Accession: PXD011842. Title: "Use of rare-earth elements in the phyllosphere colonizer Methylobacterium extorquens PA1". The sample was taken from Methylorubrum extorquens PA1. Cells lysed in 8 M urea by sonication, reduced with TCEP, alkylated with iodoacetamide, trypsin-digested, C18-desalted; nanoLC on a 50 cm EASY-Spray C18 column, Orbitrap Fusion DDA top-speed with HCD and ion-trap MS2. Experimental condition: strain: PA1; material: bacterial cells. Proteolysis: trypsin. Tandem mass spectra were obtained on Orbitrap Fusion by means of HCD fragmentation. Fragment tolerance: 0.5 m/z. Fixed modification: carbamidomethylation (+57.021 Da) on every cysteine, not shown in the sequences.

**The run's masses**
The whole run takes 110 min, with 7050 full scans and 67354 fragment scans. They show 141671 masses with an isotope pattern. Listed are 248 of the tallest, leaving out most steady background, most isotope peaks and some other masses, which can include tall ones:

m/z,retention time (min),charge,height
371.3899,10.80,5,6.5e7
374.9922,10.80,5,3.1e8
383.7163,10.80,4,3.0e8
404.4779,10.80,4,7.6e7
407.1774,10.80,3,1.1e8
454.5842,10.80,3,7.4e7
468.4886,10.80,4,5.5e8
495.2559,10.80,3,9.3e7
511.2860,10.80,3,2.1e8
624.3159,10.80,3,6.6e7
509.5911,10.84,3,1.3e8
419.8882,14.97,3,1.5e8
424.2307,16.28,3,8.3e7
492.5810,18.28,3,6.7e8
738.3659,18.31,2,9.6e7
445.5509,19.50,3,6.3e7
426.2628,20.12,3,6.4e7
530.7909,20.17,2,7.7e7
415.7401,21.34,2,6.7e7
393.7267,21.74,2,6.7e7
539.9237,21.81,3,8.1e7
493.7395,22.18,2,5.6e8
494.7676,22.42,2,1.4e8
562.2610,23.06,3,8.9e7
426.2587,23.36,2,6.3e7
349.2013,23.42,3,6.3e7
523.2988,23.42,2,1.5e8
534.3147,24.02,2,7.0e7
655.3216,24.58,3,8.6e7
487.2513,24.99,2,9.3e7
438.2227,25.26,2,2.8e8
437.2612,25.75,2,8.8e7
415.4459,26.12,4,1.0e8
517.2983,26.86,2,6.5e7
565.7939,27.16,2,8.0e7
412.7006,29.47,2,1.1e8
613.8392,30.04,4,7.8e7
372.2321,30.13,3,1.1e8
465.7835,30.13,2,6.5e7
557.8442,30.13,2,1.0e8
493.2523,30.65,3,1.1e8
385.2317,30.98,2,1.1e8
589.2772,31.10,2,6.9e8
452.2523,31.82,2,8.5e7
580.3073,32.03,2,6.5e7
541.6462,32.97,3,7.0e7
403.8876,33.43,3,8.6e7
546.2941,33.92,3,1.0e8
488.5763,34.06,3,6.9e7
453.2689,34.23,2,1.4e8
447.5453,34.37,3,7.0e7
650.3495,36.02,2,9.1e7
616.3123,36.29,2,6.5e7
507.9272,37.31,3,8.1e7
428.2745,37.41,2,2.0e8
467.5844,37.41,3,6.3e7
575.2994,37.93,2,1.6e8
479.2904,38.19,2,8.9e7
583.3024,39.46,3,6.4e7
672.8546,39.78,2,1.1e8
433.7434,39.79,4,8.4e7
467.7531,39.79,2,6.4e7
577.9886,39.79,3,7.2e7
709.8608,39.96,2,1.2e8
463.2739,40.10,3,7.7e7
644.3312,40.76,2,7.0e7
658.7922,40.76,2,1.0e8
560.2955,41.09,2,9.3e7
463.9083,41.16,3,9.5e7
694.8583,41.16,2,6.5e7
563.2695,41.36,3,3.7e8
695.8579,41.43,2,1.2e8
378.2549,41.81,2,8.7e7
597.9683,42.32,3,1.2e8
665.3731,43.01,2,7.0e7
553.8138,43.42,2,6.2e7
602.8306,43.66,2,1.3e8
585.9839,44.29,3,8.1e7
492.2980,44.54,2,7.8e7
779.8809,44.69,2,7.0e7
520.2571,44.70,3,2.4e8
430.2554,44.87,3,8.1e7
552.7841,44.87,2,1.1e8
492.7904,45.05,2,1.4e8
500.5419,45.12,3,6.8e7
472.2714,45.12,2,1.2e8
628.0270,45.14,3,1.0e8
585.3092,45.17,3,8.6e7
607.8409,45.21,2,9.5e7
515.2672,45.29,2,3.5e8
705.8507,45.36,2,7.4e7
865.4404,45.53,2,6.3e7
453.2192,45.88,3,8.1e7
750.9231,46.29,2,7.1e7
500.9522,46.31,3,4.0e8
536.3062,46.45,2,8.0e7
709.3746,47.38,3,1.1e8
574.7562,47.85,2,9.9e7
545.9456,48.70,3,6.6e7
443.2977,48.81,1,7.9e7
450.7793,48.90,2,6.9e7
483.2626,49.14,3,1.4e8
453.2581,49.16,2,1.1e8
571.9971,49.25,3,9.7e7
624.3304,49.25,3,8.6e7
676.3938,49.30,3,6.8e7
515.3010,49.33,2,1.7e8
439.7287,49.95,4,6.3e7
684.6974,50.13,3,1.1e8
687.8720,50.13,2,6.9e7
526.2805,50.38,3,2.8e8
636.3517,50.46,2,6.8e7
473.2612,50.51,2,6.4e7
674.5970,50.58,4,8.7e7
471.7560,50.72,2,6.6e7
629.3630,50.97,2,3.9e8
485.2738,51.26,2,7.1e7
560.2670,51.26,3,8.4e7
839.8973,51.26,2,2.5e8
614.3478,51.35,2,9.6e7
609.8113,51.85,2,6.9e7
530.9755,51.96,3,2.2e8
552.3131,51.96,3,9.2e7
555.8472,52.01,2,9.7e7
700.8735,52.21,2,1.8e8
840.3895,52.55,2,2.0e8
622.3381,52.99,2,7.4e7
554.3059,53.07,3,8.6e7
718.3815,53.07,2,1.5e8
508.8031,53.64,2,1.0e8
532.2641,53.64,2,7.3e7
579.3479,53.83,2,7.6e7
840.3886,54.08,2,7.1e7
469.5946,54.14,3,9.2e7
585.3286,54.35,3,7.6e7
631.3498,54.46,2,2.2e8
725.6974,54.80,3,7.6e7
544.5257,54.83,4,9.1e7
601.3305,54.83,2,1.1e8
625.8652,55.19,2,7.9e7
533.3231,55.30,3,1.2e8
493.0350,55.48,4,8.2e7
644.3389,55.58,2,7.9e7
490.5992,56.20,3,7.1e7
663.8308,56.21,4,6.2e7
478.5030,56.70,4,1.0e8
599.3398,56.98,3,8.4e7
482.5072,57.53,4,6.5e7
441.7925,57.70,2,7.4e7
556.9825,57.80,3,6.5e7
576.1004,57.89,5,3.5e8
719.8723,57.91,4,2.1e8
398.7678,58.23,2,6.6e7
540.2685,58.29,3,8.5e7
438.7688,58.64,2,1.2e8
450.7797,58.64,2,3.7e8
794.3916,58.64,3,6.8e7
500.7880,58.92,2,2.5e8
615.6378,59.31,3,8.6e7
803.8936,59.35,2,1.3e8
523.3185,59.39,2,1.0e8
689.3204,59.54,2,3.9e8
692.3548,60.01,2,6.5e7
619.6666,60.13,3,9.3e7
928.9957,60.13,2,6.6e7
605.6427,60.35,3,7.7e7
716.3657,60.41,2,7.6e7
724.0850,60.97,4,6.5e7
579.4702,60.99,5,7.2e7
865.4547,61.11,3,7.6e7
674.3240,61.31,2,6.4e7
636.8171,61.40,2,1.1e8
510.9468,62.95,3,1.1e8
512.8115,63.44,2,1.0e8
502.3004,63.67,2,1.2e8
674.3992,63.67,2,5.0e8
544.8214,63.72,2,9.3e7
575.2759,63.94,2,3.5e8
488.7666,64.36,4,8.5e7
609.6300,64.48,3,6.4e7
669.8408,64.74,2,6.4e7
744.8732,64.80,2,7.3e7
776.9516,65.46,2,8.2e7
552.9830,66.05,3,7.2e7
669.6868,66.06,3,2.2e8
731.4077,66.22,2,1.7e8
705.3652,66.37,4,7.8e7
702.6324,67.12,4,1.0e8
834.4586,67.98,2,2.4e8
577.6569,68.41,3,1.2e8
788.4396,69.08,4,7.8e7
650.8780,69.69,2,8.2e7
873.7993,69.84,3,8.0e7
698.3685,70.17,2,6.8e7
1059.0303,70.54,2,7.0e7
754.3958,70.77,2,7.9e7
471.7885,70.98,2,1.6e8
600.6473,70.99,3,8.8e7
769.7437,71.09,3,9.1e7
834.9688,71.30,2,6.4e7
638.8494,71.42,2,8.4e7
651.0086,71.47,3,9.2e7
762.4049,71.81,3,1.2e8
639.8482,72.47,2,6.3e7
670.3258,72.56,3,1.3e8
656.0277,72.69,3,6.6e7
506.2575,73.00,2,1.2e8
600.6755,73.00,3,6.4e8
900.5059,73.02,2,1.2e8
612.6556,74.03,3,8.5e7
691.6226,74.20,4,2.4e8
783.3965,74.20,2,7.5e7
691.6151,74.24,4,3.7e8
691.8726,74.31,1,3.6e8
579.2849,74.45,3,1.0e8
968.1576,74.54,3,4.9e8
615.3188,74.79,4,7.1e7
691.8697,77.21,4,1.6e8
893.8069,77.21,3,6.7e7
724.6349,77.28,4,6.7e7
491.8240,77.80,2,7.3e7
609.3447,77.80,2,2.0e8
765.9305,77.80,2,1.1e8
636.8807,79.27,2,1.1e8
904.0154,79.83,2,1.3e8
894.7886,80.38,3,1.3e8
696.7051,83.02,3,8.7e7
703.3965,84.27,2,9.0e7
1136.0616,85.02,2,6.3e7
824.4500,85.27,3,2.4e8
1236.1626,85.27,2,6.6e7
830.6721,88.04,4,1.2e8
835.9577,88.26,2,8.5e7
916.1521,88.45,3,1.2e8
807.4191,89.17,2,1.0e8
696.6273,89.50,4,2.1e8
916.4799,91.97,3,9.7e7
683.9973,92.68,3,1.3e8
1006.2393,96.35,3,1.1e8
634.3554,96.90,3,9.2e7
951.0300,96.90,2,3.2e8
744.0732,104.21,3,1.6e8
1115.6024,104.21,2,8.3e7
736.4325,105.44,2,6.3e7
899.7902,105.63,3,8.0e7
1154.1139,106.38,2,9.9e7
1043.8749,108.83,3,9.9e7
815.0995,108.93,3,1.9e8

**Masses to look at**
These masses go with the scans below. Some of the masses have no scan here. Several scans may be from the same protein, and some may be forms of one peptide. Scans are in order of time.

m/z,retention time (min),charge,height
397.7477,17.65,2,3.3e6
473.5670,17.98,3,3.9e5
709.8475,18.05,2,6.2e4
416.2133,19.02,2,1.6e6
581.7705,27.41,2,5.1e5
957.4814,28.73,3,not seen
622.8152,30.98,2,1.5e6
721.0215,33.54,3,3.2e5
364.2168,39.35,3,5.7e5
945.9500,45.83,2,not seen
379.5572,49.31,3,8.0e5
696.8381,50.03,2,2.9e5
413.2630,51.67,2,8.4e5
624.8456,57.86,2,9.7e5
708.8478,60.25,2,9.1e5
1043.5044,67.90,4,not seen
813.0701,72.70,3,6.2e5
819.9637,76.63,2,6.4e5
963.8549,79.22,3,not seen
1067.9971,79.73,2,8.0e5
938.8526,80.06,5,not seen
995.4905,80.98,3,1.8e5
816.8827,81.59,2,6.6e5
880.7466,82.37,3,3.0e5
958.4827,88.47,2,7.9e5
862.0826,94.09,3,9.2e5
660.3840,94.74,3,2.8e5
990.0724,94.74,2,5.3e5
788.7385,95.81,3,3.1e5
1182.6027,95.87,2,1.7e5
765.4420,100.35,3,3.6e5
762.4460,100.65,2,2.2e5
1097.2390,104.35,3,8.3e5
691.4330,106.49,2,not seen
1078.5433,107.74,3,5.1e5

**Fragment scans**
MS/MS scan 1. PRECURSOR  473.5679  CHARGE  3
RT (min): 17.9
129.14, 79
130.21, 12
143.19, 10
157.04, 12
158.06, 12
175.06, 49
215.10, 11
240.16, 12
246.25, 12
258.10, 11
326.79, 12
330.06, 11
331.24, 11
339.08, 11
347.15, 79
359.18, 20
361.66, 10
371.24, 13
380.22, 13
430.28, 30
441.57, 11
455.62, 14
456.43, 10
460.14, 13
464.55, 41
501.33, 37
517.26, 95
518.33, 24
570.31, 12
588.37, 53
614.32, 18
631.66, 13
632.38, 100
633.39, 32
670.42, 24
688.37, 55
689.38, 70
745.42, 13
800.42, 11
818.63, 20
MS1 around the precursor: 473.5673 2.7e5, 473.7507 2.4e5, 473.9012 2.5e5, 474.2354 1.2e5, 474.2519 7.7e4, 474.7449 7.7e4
Best match: AGKGSETGVDGIGDR [confident, 99%]
Source protein: Long-chain-fatty-acid--CoA ligase (BK022_19075, A0A1S1P2B6, Methylorubrum extorquens)
Annotated peaks: y1 +R (175.06); y3 +GD (347.15); y4 +I (460.14); y5 +G (517.26); y6 +D (632.38); b8 (688.37); y1-H2O (157.04); y3-NH3 (330.06); b3-NH3 (240.16); b2 or b3++ (129.14); y1-NH3 or b4++ (158.06); y5 iso1 (518.33); y6 iso1 (633.39)

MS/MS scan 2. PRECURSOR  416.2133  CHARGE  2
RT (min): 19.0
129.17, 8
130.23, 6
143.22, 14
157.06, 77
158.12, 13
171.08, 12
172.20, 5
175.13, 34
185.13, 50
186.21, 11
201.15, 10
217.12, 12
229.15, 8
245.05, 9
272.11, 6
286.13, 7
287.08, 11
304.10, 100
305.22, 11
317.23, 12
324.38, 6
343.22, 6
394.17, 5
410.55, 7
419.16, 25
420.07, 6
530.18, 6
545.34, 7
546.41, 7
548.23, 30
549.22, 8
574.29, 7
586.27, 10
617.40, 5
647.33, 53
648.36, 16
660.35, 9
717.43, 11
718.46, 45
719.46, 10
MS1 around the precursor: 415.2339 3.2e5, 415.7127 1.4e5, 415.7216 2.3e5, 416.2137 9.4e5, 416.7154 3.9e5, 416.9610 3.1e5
Best match: LAVEDER [confident, 98%]
Source protein: PIG-L family deacetylase (KEC54_06950, A0AAX3WK83, Methylorubrum extorquens)
Annotated peaks: y1 +R (175.13); y2 +E (304.10); y3 +D (419.16); y4 +E (548.23); y5 +V (647.33); y5++ (324.38); y6 +A (718.46); b2 +LA (185.13); y2-H2O (286.13); y2-NH3 (287.08); y4-H2O (530.18); a2 or y1-H2O (157.06); y3 iso1 (420.07); y4 iso1 (549.22); y5 iso1 (648.36); y6 iso1 (719.46)

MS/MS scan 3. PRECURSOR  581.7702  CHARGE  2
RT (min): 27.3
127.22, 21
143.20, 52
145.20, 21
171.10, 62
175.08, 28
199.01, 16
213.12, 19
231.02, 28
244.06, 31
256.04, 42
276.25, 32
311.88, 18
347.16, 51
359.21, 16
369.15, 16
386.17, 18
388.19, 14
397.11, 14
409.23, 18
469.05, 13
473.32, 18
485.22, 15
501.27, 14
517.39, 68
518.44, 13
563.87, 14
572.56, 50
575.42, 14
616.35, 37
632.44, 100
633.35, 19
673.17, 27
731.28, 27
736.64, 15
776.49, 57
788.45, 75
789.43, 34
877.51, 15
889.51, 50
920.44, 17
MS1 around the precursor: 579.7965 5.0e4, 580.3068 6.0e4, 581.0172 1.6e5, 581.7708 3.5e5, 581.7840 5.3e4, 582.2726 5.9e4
Relative to scan 1, the neutral mass is about 256.16 Da lighter. Shared peaks include that scan's y1, y3, y5 and y6.
Best match: GSETGVDGIGDR [confident, 99%]
Source protein: Long-chain-fatty-acid--CoA ligase (BK022_19075, A0A1S1P2B6, Methylorubrum extorquens)
Annotated peaks: y1 +R (175.08); y3 +GD (347.16); y5 +GI (517.39); y6 +D (632.44); y7 +V (731.28); y8 +G (788.45); y9 +T (889.51); b2 +GS (145.20); b2-H2O (127.22); b3-H2O (256.04); precursor-H2O++ (572.56); y5 iso1 (518.44); y6 iso1 (633.35); y8 iso1 (789.43)

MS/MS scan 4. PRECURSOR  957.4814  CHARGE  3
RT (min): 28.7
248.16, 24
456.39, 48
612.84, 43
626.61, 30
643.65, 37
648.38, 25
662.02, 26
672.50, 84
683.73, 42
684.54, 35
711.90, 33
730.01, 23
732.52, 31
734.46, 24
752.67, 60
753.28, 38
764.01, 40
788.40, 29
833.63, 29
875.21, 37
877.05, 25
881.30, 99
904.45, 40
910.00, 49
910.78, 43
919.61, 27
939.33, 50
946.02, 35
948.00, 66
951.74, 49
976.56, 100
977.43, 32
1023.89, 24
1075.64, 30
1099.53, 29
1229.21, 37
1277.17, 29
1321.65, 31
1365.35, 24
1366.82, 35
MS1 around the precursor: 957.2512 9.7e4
Best match: AASPSPAKDRNEAAPSTGSVGAGGLTGSGATK [probable, 90%]
Source protein: Uncharacterized protein (TK0001_3558, A0A2N9ASL3, Methylorubrum extorquens)
Annotated peaks: y2 +TK (248.16); y8 (734.46); y11 +AGG (919.61); y13 +VG (1075.64); y18++ (752.67); y19++ +A (788.40); y23++ (1023.89); y25+++ +KD (764.01); y27++ +PA (1229.21); y29++ +PS (1321.65); y29+++ (881.30); b12++ (612.84); b13++ +A (648.38); b14 +A (1366.82); b14++ (683.73); b15++ +P (732.52); b20++ (948.00); y12 or b21++ (976.56); precursor-H2O+++ (951.74)

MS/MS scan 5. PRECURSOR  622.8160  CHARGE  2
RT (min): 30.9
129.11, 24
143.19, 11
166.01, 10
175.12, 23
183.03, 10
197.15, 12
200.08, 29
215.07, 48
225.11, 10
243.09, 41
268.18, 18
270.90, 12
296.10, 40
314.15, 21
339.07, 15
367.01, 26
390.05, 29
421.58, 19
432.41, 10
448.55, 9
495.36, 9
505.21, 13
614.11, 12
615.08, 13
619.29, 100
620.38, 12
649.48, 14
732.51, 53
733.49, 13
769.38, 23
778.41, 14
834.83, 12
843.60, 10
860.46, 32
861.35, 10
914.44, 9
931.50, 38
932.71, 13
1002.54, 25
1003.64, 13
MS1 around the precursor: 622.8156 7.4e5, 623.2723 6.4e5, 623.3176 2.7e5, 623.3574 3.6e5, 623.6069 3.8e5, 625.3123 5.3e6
Best match: ELAAQINDSGAR [confident, 99%]
Source protein: Long-chain-fatty-acid--CoA ligase (BK022_19075, A0A1S1P2B6, Methylorubrum extorquens)
Annotated peaks: y1 +R (175.12); y5 (505.21); y6 +N (619.29); y7 +I (732.51); y8 +Q (860.46); y9 +A (931.50); y10 +A (1002.54); b2 +EL (243.09); b3 +A (314.15); b2-H2O (225.11); b3-H2O (296.10); b5-H2O (495.36); a2 (215.07); y9-NH3 or a9 (914.44); precursor-H2O++ (614.11); y6 iso1 (620.38); y7 iso1 (733.49); y8 iso1 (861.35); y10 iso1 (1003.64)

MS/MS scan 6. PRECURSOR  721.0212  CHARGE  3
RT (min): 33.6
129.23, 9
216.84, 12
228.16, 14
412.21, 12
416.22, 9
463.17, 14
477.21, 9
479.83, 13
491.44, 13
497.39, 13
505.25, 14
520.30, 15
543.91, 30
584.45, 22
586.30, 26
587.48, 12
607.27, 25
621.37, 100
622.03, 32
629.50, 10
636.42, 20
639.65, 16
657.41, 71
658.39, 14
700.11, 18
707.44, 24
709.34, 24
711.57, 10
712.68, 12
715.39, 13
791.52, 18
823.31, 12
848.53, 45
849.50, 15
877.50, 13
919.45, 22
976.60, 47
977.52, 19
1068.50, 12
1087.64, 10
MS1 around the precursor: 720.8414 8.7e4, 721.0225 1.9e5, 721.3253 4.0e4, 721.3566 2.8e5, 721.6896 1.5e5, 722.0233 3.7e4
Best match: DRNEAAPSTGSVGAGGLTGSGATK [probable, 90%]
Source protein: Uncharacterized protein (TK0001_3558, A0A2N9ASL3, Methylorubrum extorquens)
Annotated peaks: y5 (463.17); y6 +G (520.30); y7 +T (621.37); y9 +GL (791.52); y10 +G (848.53); y11 +A (919.45); y12 +G (976.60); b5 (586.30); b11++ (543.91); b13++ +VG (622.03); y1-H2O (129.23); y12-H2O++ (479.83); b11-H2O (1068.50); b12-H2O++ (584.45); b14++ or b6 (657.41); precursor-H2O+++ (715.39); b5 iso1 (587.48); y10 iso1 (849.50); y12 iso1 (977.52)

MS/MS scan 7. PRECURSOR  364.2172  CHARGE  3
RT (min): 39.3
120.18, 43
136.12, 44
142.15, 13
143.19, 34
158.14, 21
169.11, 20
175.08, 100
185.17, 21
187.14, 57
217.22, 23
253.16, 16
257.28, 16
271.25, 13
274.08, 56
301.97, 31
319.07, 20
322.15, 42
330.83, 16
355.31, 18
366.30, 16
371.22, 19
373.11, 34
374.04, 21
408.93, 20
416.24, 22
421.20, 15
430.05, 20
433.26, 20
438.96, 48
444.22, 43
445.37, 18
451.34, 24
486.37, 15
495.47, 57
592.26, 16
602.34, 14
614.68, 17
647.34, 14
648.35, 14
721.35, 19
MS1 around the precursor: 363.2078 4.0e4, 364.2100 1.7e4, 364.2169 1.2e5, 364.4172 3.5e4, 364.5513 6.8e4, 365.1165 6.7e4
Best match: TLRFEAVVR [confident, 99%]
Source protein: Long-chain-fatty-acid--CoA ligase (BK022_19075, A0A1S1P2B6, Methylorubrum extorquens)
Annotated peaks: y1 +R (175.08); y2 +V (274.08); y3 +V (373.11); y4 +A (444.22); y7++ +RFE (438.96); y8++ +L (495.47); b3 +TLR (371.22); b5 +FE (647.34); y8-H2O++ (486.37); a2 or y3++ (187.14); Imm-F (120.18); y4 iso1 (445.37)

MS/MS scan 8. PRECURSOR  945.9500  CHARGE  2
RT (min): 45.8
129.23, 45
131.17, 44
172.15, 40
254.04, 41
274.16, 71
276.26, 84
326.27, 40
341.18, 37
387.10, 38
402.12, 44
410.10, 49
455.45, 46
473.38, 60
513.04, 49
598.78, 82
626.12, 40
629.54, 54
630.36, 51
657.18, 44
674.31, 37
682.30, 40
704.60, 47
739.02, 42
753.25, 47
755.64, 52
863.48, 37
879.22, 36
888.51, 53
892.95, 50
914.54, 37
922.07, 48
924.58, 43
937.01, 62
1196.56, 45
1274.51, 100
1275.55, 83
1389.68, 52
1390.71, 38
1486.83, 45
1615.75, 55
Best match: GPQVMAGYWNRPEETR [probable, 90%]
Source protein: Long-chain-fatty-acid--CoA ligase (BK022_19075, A0A1S1P2B6, Methylorubrum extorquens)
Annotated peaks: y2 +TR (276.26); y9++ (626.12); y12++ +MAG (755.64); b13 (1486.83); b14 +E (1615.75); precursor-H2O++ (937.01)

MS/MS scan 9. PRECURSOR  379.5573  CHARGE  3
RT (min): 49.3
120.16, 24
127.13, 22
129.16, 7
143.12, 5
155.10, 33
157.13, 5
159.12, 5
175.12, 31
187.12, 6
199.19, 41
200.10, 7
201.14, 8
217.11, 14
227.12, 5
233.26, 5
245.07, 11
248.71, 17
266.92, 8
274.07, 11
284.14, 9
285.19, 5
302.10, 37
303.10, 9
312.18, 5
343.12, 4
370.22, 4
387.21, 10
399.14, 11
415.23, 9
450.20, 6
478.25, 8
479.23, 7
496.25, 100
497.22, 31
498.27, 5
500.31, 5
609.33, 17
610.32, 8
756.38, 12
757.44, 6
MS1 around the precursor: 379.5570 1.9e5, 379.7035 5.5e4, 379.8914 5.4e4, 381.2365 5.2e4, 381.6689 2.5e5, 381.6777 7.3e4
Best match: LIGPFLPSHR [confident, 99%]
Source protein: Lipid A biosynthesis lauroyl acyltransferase (lpxM, A0A2N9AN78, Methylorubrum extorquens)
Annotated peaks: y1 +R (175.12); y2 +H (312.18); y3 +S (399.14); y4 +P (496.25); y4++ (248.71); y5 +L (609.33); y6 +F (756.38); b2 +LI (227.12); b3 +G (284.14); y1-H2O (157.13); y4-H2O (478.25); a2 (199.19); Imm-F (120.16); y4 iso1 (497.22); y5 iso1 (610.32); y6 iso1 (757.44)

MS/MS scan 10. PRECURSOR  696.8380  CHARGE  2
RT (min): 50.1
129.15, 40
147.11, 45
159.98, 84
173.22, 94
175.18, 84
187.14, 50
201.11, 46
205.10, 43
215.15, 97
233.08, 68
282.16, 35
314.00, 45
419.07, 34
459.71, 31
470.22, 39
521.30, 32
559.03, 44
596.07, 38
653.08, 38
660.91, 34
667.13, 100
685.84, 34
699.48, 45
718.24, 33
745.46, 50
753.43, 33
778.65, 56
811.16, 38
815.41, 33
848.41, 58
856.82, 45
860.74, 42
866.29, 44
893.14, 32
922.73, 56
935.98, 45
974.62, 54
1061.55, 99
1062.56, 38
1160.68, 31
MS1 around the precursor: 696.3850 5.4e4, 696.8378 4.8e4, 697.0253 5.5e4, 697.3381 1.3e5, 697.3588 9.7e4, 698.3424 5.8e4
Best match: MTVSNDDELAGLK [confident, 99%]
Source protein: Methionine aminopeptidase (map, A0A1P8QJ26, Methylorubrum extorquens)
Annotated peaks: y1 +K (147.11); y7 (745.46); y8 +D (860.74); y9 +N (974.62); y10 +S (1061.55); y11 +V (1160.68); b2 +MT (233.08); b4 +VS (419.07); y1-H2O (129.15); b2-H2O (215.15); a2 (205.10); y10 iso1 (1062.56)

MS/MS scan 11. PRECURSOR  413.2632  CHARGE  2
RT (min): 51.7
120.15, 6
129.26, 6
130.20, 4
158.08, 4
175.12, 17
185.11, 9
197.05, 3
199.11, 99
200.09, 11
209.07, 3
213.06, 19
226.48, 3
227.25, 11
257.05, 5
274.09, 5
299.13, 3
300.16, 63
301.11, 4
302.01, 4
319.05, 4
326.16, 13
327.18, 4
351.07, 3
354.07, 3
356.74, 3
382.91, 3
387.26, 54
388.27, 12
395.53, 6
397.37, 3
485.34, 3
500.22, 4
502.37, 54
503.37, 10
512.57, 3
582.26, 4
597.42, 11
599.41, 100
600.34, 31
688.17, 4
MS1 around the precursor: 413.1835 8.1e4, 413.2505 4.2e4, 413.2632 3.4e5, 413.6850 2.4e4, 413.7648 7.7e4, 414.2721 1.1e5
Best match: LIPDIVR [probable, 90%] or LIPDLVR [unlikely, 5%]
Mass alone cannot separate the I and L versions.
Source protein: Cdp-glucose 4,6-dehydratase (rfbG, A0A2N9AX94, Methylorubrum extorquens)
Annotated peaks, assuming the first: y1 +R (175.12); y2 +V (274.09); y3 +I (387.26); y4 +D (502.37); y5 +P (599.41); y5++ (300.16); y6++ +I (356.74); b2 +LI (227.25); y1-NH3 (158.08); y4-NH3 (485.34); y5-NH3 (582.26); a2 (199.11); y3 iso1 (388.27); y4 iso1 (503.37); y5 iso1 (600.34)

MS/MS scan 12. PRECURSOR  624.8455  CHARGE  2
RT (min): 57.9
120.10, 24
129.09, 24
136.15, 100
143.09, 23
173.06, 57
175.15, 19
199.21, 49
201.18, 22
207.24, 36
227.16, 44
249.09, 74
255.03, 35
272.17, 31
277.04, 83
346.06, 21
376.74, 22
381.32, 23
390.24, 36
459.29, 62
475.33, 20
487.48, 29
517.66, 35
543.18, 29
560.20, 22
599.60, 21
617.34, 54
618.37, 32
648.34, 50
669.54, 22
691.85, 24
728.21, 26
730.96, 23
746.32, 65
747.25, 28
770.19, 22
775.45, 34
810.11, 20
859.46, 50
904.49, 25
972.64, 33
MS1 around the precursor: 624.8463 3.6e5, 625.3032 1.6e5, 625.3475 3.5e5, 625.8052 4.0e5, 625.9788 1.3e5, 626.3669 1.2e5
Best match: LYLLEGTPGTGK [confident, 99%]
Source protein: non-specific serine/threonine protein kinase (TK0001_0273, A0A2N9AHP1, Methylorubrum extorquens)
Annotated peaks: y5 (459.29); y6 +T (560.20); y7 +G (617.34); y8 +E (746.32); y9 +L (859.46); y10 +L (972.64); b2 +LY (277.04); b3 +L (390.24); y1-H2O (129.09); a2 (249.09); a4 (475.33); Imm-Y (136.15); y8 iso1 (747.25)

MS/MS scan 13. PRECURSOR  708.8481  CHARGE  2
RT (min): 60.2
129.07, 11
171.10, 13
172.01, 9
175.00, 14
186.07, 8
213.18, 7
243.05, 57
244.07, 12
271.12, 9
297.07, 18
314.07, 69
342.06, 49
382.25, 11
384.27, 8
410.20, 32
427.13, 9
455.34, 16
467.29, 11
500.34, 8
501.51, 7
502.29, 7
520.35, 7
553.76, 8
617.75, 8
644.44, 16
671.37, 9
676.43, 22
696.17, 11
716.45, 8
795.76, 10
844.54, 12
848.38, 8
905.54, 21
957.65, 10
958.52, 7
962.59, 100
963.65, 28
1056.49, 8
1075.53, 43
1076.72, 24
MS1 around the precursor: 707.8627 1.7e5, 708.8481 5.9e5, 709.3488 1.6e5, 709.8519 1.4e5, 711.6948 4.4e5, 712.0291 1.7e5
Best match: AGNVIGGGDWSLDR [confident, 99%]
Source protein: Cdp-glucose 4,6-dehydratase (rfbG, A0A2N9AX94, Methylorubrum extorquens)
Annotated peaks: y1 +R (175.00); y5 (676.43); y7 +GD (848.38); y8 +G (905.54); y9 +G (962.59); y10 +I (1075.53); b2 +AG (129.07); b3 +N (243.05); b4 +V (342.06); b5 +I (455.34); a4 (314.07); a5 (427.13); y9 iso1 (963.65); y10 iso1 (1076.72)

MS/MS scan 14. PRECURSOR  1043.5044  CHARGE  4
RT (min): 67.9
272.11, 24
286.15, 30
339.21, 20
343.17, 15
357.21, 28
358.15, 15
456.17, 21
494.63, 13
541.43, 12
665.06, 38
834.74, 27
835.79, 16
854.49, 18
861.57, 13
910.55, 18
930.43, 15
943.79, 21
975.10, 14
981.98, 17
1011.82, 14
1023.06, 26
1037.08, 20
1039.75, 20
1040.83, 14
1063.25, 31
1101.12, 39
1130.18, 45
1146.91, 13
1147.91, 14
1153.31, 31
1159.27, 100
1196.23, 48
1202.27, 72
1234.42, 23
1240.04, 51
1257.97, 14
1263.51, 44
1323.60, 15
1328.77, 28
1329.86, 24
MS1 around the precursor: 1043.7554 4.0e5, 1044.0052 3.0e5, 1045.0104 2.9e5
Best match: LDGVALESSNGWNNAGTGHSALAELNYTPEDSKGNVQINK [possible, 60%] or other [possible, 40%]
Source protein: Probable malate:quinone oxidoreductase (mqo, A0A2N9AV24, Methylorubrum extorquens), if the peptide is right
Annotated peaks: y9++ (494.63); y12 +PED (1328.77); y12++ (665.06); y16++ (910.55); y17++ +E (975.10); y27+++ (943.79); b3 +LDG (286.15); b5 +VA (456.17); b34+++ (1153.31); a6 (541.43); y3-NH3 or a4 (357.21); y12 iso1 (1329.86)

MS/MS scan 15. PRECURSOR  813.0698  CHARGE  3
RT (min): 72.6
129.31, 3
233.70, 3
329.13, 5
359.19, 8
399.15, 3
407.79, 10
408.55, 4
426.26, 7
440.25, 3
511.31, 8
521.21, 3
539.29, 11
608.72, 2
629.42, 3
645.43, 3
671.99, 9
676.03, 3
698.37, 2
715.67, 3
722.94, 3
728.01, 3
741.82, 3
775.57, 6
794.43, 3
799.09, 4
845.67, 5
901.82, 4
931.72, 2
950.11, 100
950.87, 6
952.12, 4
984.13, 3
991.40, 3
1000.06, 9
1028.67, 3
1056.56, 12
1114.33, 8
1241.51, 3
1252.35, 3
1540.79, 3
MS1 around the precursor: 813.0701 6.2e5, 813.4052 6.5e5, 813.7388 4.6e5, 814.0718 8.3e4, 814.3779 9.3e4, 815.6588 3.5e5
Best match: LPDGGVPSEGADAEAAADRIADIAR [probable, 90%]
Source protein: PIG-L family deacetylase (KEC54_06950, A0AAX3WK83, Methylorubrum extorquens)
Annotated peaks: y3 +IAR (359.19); y7++ (407.79); y13++ (671.99); y19++ (950.11); y22++ +GGV (1056.56); y23++ +D (1114.33); y24+++ +P (775.57); b5 (440.25); b6 +V (539.29); b6-H2O (521.21); a6 (511.31)

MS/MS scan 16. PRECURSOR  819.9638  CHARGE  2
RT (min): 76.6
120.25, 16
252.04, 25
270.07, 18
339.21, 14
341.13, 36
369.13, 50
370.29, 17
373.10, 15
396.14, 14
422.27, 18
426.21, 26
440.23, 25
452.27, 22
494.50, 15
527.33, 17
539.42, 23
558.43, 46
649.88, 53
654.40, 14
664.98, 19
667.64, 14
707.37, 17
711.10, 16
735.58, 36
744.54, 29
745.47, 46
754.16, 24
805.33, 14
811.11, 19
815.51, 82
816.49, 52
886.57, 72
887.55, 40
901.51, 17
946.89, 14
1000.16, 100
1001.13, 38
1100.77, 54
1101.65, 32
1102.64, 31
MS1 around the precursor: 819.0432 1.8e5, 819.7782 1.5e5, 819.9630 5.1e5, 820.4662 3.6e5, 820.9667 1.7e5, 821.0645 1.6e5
Best match: GLPTAVTLAAADGALAAR [probable, 90%]
Source protein: Glycerol-3-phosphate dehydrogenase [NAD(P)+] (gpsA, A0AAX3WHC7, Methylorubrum extorquens)
Annotated peaks: y6 (558.43); y8 +AD (744.54); y9 +A (815.51); y10 +A (886.57); y12 +TL (1100.77); b5 (440.23); b6 +V (539.42); b5-H2O (422.27); precursor-H2O++ (811.11); y9 iso1 (816.49); y10 iso1 (887.55); y12 iso1 (1101.65)

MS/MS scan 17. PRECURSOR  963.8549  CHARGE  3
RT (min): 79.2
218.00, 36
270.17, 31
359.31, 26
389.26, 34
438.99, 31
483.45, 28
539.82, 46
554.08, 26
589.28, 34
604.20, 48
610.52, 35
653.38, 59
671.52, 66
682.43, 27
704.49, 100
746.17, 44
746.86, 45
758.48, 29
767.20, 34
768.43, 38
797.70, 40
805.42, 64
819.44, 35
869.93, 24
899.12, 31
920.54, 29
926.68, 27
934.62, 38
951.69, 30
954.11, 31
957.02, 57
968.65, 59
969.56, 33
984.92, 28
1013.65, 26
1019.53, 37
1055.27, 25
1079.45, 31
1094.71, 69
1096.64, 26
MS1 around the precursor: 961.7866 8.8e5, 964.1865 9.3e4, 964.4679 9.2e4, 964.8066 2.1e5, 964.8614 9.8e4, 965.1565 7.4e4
Best match: unknown

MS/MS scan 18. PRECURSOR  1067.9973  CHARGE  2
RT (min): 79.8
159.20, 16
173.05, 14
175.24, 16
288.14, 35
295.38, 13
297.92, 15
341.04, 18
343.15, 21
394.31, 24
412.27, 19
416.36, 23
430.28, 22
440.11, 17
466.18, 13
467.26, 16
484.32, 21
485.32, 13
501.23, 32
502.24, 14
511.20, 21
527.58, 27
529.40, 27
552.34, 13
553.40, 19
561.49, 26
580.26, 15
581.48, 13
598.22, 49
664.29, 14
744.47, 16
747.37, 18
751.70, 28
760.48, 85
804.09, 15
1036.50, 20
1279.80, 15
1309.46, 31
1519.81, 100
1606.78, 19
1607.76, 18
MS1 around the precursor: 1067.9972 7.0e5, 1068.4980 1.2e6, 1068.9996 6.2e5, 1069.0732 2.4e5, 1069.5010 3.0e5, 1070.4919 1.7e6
Best match: VAATWSPLGTDCEWGEVTR [probable, 90%]
Source protein: Probable malate:quinone oxidoreductase (mqo, A0A2N9AV24, Methylorubrum extorquens)
Annotated peaks: y1 +R (175.24); y5 (561.49); y6 +W (747.37); y8 +CE (1036.50); y11 +GTD (1309.46); y13 +PL (1519.81); y13++ (760.48); y14 +S (1606.78); y14++ (804.09); b4 (343.15); b5 +W (529.40); b5-H2O (511.20); b6-H2O (598.22); a5 (501.23); Imm-W (159.20); y14 iso1 (1607.76)

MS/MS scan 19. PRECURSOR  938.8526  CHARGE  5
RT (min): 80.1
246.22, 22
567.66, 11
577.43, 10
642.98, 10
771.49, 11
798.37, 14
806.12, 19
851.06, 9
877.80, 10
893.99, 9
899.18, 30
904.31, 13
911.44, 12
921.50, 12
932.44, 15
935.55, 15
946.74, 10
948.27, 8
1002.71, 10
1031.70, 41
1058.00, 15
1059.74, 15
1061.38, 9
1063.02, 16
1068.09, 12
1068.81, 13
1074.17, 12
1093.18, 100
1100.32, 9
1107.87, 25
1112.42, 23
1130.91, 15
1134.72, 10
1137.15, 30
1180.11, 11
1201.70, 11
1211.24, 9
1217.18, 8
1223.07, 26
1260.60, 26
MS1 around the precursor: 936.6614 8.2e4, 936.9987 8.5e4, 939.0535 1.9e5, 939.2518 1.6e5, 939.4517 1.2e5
Best match: unidentified

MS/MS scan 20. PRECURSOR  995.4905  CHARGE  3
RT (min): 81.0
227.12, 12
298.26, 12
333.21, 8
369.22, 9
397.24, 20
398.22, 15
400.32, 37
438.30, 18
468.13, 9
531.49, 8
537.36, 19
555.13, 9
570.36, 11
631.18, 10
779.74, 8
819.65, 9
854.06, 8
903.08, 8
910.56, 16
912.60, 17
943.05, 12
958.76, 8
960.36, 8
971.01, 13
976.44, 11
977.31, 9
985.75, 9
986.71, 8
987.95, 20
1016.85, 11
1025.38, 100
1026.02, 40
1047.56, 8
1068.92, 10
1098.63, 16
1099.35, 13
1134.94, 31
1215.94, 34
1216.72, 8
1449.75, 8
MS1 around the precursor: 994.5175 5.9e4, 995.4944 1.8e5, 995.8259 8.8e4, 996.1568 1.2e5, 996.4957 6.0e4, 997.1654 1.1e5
Best match: SAPEAVYAFPGATCISVNEEIAHGIPGAR [probable, 90%]
Source protein: Methionine aminopeptidase (map, A0A1P8QJ26, Methylorubrum extorquens)
Annotated peaks: y4 (400.32); y6 +GI (570.36); y14 (1449.75); y17++ +TCI (912.60); y19++ +GA (976.44); y20++ +P (1025.38); y21++ +F (1098.63); y23++ +YA (1215.94); y26+++ +EAV (910.56); y27+++ +P (943.05); b6 (555.13); b20++ (1047.56); b5-H2O (438.30); b6-H2O (537.36)

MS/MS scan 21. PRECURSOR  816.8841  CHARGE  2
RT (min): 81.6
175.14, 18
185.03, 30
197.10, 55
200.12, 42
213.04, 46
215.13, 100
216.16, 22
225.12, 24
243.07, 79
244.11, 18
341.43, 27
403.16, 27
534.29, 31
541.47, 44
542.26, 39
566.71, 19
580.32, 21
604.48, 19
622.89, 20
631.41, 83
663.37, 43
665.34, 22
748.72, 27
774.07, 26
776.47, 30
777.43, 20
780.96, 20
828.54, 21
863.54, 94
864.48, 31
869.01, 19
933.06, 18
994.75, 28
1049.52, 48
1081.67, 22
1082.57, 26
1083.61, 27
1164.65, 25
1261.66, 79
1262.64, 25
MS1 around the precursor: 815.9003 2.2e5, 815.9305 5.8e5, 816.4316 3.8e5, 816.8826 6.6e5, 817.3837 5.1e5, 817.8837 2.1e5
Best match: ELEPDWSLEMVER [confident, 99%]
Source protein: Probable malate:quinone oxidoreductase (mqo, A0A2N9AV24, Methylorubrum extorquens)
Annotated peaks: y1 +R (175.14); y3 +VE (403.16); y4 +M (534.29); y5 +E (663.37); y6 +L (776.47); y7 +S (863.54); y8 +W (1049.52); y9 +D (1164.65); y10 +P (1261.66); y10++ (631.41); b2 +EL (243.07); b2-H2O (225.12); a2 (215.13); y7 iso1 (864.48); y10 iso1 (1262.64)

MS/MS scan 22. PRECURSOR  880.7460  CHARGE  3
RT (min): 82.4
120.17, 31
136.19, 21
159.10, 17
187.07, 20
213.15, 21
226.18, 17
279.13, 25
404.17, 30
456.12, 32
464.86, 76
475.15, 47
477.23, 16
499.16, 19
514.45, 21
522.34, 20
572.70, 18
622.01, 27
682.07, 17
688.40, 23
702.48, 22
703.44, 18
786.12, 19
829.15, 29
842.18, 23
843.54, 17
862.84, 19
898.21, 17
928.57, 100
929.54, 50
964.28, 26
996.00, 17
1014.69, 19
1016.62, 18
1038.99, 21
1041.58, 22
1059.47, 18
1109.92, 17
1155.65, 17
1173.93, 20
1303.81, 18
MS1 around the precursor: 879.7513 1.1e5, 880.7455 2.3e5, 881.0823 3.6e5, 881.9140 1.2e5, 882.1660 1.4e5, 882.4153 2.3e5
Best match: TGAEYAHLDTIFDYDPENLATQR [probable, 90%]
Source protein: Lipid A biosynthesis lauroyl acyltransferase (lpxM, A0A2N9AN78, Methylorubrum extorquens)
Annotated peaks: y3 +TQR (404.17); y4 +A (475.15); y6 +NL (702.48); y8 +PE (928.57); y8++ (464.86); y14++ (842.18); b2 +TG (159.10); b5 +AEY (522.34); b8 +AHL (843.54); b10 +DT (1059.47); b10-H2O (1041.58); Imm-F (120.17); Imm-Y (136.19); y8 iso1 (929.54)

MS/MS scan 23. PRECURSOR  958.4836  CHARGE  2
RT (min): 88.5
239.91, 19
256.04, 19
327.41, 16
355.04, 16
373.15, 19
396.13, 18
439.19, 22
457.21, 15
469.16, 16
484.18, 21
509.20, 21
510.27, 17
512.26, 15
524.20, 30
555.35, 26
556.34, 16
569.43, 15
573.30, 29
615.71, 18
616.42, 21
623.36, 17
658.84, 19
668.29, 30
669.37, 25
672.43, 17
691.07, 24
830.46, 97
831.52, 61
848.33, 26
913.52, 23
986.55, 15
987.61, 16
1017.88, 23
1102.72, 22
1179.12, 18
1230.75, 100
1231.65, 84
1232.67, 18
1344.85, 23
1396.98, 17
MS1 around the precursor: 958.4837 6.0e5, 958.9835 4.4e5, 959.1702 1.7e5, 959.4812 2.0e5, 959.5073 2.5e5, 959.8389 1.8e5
Best match: AEDGTVLPFGVPGELCVR [probable, 90%]
Source protein: Long-chain-fatty-acid--CoA ligase (BK022_19075, A0A1S1P2B6, Methylorubrum extorquens)
Annotated peaks: y7 (830.46); y9 +GV (986.55); y11 +PF (1230.75); y12++ +L (672.43); b4 (373.15); b6 +TV (573.30); b10 (987.61); b4-H2O (355.04); b6-H2O (555.35); b7-H2O (668.29); y7 iso1 (831.52); y11 iso1 (1231.65)

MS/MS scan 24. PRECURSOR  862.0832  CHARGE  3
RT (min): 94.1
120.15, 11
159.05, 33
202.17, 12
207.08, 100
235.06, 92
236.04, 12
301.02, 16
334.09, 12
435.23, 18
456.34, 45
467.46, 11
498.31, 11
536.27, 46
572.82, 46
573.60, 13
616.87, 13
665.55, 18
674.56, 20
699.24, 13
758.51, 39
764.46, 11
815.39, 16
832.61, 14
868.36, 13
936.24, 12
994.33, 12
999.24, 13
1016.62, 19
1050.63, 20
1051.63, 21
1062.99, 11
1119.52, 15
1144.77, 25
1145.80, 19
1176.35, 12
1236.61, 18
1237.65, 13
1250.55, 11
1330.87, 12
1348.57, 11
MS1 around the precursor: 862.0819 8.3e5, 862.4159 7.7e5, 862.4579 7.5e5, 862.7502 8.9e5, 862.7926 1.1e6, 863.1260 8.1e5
Best match: SFINSTPHMSFVWGDDNITFLR [probable, 90%]
Source protein: Probable malate:quinone oxidoreductase (mqo, A0A2N9AV24, Methylorubrum extorquens)
Annotated peaks: y3 +FLR (435.23); y4 +T (536.27); y9 (1050.63); y10 +W (1236.61); y19++ (1119.52); b2 +SF (235.06); b12 (1348.57); a2 (207.08); Imm-F (120.15); Imm-W (159.05); y10 iso1 (1237.65)

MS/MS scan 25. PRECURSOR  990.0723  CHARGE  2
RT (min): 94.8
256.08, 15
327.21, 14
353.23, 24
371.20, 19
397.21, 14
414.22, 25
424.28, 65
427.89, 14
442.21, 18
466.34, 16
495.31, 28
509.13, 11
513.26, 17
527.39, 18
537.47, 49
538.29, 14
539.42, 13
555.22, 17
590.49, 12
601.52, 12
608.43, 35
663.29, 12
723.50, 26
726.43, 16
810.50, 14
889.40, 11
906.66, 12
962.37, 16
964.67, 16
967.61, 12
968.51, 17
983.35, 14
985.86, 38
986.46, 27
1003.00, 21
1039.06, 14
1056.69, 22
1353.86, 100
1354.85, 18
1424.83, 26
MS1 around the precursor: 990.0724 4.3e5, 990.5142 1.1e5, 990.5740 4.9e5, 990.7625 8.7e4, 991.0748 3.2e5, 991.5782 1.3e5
Best match: SVLAALAPSLAPGAAVVLCAK [probable, 90%]
Source protein: Glycerol-3-phosphate dehydrogenase [NAD(P)+] (gpsA, A0AAX3WHC7, Methylorubrum extorquens)
Annotated peaks: y5 (590.49); y10 (985.86); y11 +A (1056.69); y14 +PSL (1353.86); y15 +A (1424.83); b4 (371.20); b5 +A (442.21); b6 +L (555.22); b8 +AP (723.50); b9 +S (810.50); y10-NH3 (968.51); b4-H2O (353.23); b5-H2O (424.28); b6-H2O (537.47); b7-H2O (608.43); a5 (414.22); a6 (527.39); b6-H2O iso1 (538.29); y14 iso1 (1354.85)

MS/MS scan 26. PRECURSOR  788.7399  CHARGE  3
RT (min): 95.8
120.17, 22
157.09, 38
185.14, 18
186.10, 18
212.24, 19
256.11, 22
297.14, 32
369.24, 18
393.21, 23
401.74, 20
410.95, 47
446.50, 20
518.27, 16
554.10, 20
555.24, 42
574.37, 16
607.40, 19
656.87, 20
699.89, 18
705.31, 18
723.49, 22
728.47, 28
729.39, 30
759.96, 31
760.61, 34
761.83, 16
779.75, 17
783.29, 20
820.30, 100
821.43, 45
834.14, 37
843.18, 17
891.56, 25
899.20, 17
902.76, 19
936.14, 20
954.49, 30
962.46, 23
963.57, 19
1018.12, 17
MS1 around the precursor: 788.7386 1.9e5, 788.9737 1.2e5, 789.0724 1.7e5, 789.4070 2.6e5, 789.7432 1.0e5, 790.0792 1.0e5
Best match: AIAPLFFSINQEAAAPNTDAFR [probable, 90%]
Source protein: Sugar O-methyltransferase (BK022_08450, A0A1S1PAL5, Methylorubrum extorquens)
Annotated peaks: y3 +AFR (393.21); y6 +NTD (723.49); y7 +P (820.30); y7++ (410.95); y8 +A (891.56); y8++ (446.50); y9 +A (962.46); b2 +AI (185.14); b3 +A (256.11); b7 (760.61); y6-H2O (705.31); b14-H2O++ (728.47); a2 or y1-H2O (157.09); Imm-F (120.17)

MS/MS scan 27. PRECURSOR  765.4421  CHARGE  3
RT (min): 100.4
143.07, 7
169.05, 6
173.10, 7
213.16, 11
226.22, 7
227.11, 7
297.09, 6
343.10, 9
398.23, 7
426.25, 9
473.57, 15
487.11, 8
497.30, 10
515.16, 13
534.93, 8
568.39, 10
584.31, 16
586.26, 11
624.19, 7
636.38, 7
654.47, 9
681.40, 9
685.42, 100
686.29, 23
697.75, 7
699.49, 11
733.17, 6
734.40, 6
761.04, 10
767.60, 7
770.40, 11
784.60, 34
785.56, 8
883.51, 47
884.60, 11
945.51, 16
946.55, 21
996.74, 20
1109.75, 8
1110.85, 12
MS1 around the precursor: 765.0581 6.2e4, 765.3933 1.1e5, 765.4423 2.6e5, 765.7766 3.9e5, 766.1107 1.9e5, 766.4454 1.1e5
Best match: ATAEAAALASAGTVLLVVPAQTLR [probable, 90%]
Source protein: Glycerol-3-phosphate dehydrogenase [NAD(P)+] (gpsA, A0AAX3WHC7, Methylorubrum extorquens)
Annotated peaks: y6 (685.42); y6++ (343.10); y7 +V (784.60); y8 +V (883.51); y9 +L (996.74); y10 +L (1109.75); b2 +AT (173.10); b6 (515.16); b7 +A (586.26); b8 +L (699.49); b9 +A (770.40); b3-H2O (226.22); b5-H2O (426.25); b6-H2O (497.30); b7-H2O (568.39); b8-H2O (681.40); b13-H2O++ (534.93); b14-H2O++ (584.31); y6 iso1 (686.29); y7 iso1 (785.56); y8 iso1 (884.60)

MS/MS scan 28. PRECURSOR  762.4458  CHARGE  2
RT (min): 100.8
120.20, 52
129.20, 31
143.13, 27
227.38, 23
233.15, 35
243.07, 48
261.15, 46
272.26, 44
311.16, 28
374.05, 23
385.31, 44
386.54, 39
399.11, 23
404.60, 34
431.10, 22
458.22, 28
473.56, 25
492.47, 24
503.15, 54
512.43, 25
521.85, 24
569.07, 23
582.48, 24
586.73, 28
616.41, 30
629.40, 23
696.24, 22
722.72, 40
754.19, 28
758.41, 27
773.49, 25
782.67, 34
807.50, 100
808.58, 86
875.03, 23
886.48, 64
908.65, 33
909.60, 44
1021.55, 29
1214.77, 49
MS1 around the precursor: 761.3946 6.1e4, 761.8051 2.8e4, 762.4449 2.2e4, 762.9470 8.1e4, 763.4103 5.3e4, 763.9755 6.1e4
Best match: FLLELTPPLDLPR [confident, 99%]
Source protein: Lipid A biosynthesis lauroyl acyltransferase (lpxM, A0A2N9AN78, Methylorubrum extorquens)
Annotated peaks: y2 +PR (272.26); y3 +L (385.31); y7 (807.50); y7++ (404.60); y8 +T (908.65); y9 +L (1021.55); b2 +FL (261.15); b5 +LEL (616.41); a2 (233.15)

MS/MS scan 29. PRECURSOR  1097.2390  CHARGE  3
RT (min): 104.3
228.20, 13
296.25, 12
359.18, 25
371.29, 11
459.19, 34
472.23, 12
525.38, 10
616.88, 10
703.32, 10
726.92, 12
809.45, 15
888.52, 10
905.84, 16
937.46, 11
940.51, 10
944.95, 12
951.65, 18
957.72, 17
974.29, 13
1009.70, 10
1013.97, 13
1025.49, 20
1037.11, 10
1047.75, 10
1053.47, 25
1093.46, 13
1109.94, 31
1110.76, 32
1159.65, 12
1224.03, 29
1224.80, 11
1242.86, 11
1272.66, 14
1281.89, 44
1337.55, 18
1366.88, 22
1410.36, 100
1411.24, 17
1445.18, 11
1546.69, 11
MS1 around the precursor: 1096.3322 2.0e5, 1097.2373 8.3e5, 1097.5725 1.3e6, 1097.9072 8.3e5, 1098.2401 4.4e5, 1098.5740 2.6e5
Best match: ISTGISGLDEVLCGGLTPDRLYLLEGTPGTGK [probable, 90%]
Source protein: non-specific serine/threonine protein kinase (TK0001_0273, A0A2N9AHP1, Methylorubrum extorquens)
Annotated peaks: y5 (459.19); y18++ (944.95); y20++ +CG (1053.47); y21++ +L (1109.94); y23++ +EV (1224.03); y27+++ (940.51); b4 (359.18); b5 +I (472.23); b25++ or y25++ (1337.55)

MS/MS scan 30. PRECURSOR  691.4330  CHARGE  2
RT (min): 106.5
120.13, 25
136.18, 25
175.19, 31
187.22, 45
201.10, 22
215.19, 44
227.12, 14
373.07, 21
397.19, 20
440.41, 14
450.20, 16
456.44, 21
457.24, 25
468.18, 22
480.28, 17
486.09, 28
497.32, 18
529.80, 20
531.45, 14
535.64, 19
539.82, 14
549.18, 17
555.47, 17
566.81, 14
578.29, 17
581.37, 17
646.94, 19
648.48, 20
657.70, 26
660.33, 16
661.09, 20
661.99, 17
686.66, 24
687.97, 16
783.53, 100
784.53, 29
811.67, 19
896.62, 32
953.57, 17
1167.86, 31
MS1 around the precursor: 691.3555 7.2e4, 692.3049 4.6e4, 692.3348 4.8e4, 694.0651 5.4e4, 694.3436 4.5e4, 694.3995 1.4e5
Best match: TLASLIPVLLWR [confident, 99%]
Source protein: Blue-light-activated histidine kinase (KEC54_11980, A0AAX3WNX5, Methylorubrum extorquens)
Annotated peaks: y1 +R (175.19); y5 (686.66); y6 +P (783.53); y7 +I (896.62); y9++ +SL (549.18); y10 +A (1167.86); b2 +TL (215.19); b4 +AS (373.07); y3-H2O (456.44); y3-NH3 (457.24); b5-H2O (468.18); b6-H2O (581.37); a2 (187.22); y6 iso1 (784.53)

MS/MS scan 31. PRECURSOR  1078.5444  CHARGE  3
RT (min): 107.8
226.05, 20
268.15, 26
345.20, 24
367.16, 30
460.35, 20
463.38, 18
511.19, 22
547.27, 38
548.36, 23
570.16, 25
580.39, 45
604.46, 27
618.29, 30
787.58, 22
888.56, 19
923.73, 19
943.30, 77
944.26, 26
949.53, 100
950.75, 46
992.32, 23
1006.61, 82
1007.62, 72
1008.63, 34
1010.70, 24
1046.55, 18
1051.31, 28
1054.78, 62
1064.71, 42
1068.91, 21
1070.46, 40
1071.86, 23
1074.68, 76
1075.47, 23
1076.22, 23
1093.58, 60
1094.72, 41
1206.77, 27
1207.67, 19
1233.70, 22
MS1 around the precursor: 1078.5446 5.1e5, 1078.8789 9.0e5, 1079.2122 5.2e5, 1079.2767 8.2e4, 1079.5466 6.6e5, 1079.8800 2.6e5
Best match: GSDAFMSAVAAEVLPAGSPVAVLSGPSFASDVAR [probable, 90%]
Source protein: Glycerol-3-phosphate dehydrogenase [NAD(P)+] (gpsA, A0AAX3WHC7, Methylorubrum extorquens)
Annotated peaks: y3 +VAR (345.20); y4 +D (460.35); y5 +S (547.27); y6 +A (618.29); y9 +PSF (949.53); y10 +G (1006.61); y11 +S (1093.58); y12 +L (1206.77); y20++ (943.30); y11 iso1 (1094.72); y12 iso1 (1207.67)

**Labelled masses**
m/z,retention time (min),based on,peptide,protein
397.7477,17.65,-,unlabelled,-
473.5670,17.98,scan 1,AGKGSETGVDGIGDR,Long-chain-fatty-acid--CoA ligase (A0A1S1P2B6)
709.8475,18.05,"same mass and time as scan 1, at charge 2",AGKGSETGVDGIGDR,Long-chain-fatty-acid--CoA ligase (A0A1S1P2B6)
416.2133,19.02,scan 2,LAVEDER,PIG-L family deacetylase (A0AAX3WK83)
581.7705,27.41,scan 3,GSETGVDGIGDR,Long-chain-fatty-acid--CoA ligase (A0A1S1P2B6)
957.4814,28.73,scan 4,AASPSPAKDRNEAAPSTGSVGAGGLTGSGATK,Uncharacterized protein (A0A2N9ASL3)
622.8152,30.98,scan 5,ELAAQINDSGAR,Long-chain-fatty-acid--CoA ligase (A0A1S1P2B6)
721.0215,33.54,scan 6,DRNEAAPSTGSVGAGGLTGSGATK,Uncharacterized protein (A0A2N9ASL3)
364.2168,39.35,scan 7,TLRFEAVVR,Long-chain-fatty-acid--CoA ligase (A0A1S1P2B6)
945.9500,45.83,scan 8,GPQVMAGYWNRPEETR,Long-chain-fatty-acid--CoA ligase (A0A1S1P2B6)
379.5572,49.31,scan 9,LIGPFLPSHR,lpxM
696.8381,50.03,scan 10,MTVSNDDELAGLK,map
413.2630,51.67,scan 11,LIPDIVR,rfbG
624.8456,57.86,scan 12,LYLLEGTPGTGK,non-specific serine/threonine protein kinase (A0A2N9AHP1)
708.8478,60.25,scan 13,AGNVIGGGDWSLDR,rfbG
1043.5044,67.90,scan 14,LDGVALESSNGWNNAGTGHSALAELNYTPEDSKGNVQINK (uncertain),"mqo, if the peptide is right"
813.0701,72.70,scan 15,LPDGGVPSEGADAEAAADRIADIAR,PIG-L family deacetylase (A0AAX3WK83)
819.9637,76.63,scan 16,GLPTAVTLAAADGALAAR,gpsA
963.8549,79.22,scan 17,unlabelled,-
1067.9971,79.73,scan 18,VAATWSPLGTDCEWGEVTR,mqo
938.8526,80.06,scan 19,unlabelled,-
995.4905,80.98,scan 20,SAPEAVYAFPGATCISVNEEIAHGIPGAR,map
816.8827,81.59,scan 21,ELEPDWSLEMVER,mqo
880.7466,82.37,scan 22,TGAEYAHLDTIFDYDPENLATQR,lpxM
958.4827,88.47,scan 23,AEDGTVLPFGVPGELCVR,Long-chain-fatty-acid--CoA ligase (A0A1S1P2B6)
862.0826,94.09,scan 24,SFINSTPHMSFVWGDDNITFLR,mqo
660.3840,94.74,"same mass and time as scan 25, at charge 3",SVLAALAPSLAPGAAVVLCAK,gpsA
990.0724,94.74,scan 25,SVLAALAPSLAPGAAVVLCAK,gpsA
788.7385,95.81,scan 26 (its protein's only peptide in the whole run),AIAPLFFSINQEAAAPNTDAFR,Sugar O-methyltransferase (A0A1S1PAL5) (rests on one peptide)
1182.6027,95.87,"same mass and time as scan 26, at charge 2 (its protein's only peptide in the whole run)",AIAPLFFSINQEAAAPNTDAFR,Sugar O-methyltransferase (A0A1S1PAL5) (rests on one peptide)
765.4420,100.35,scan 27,ATAEAAALASAGTVLLVVPAQTLR,gpsA
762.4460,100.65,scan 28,FLLELTPPLDLPR,lpxM
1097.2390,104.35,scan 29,ISTGISGLDEVLCGGLTPDRLYLLEGTPGTGK,non-specific serine/threonine protein kinase (A0A2N9AHP1)
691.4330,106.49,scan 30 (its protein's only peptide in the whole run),TLASLIPVLLWR,Blue-light-activated histidine kinase (A0AAX3WNX5) (rests on one peptide)
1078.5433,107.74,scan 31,GSDAFMSAVAAEVLPAGSPVAVLSGPSFASDVAR,gpsA

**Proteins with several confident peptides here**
- Scans 1, 3, 5, 7, 8 and 23: 6 peptides of Long-chain-fatty-acid--CoA ligase (BK022_19075, A0A1S1P2B6, Methylorubrum extorquens). These scans cover residues 79-93, 129-140, 202-210 and 413-446 of its 578 residues.
- Scans 2 and 15: 2 peptides of PIG-L family deacetylase (KEC54_06950, A0AAX3WK83, Methylorubrum extorquens). These scans cover residues 106-130 and 193-199 of its 245 residues.
- Scans 4 and 6: 2 peptides of Uncharacterized protein (TK0001_3558, A0A2N9ASL3, Methylorubrum extorquens). These scans cover residues 31-62 of its 87 residues.
- Scans 9, 22 and 28: 3 peptides of Lipid A biosynthesis lauroyl acyltransferase (lpxM, A0A2N9AN78, Methylorubrum extorquens). These scans cover residues 74-83, 115-137 and 279-291 of its 349 residues.
- Scans 10 and 20: 2 peptides of Methionine aminopeptidase (map, A0A1P8QJ26, Methylorubrum extorquens). These scans cover residues 1-13 and 54-82 of its 250 residues.
- Scans 11 and 13: 2 peptides of Cdp-glucose 4,6-dehydratase (rfbG, A0A2N9AX94, Methylorubrum extorquens). These scans cover residues 193-213 of its 368 residues.
- Scans 12 and 29: 2 peptides of non-specific serine/threonine protein kinase (TK0001_0273, A0A2N9AHP1, Methylorubrum extorquens). These scans cover residues 18-49 of its 508 residues.
- Scans 16, 25, 27 and 31: 4 peptides of Glycerol-3-phosphate dehydrogenase [NAD(P)+] (gpsA, A0AAX3WHC7, Methylorubrum extorquens). These scans cover residues 73-117 and 122-173 of its 341 residues.
- Scans 18, 21 and 24: 3 peptides of Probable malate:quinone oxidoreductase (mqo, A0A2N9AV24, Methylorubrum extorquens). These scans cover residues 73-85, 154-175 and 216-234 of its 568 residues. Scan 14 may belong here too.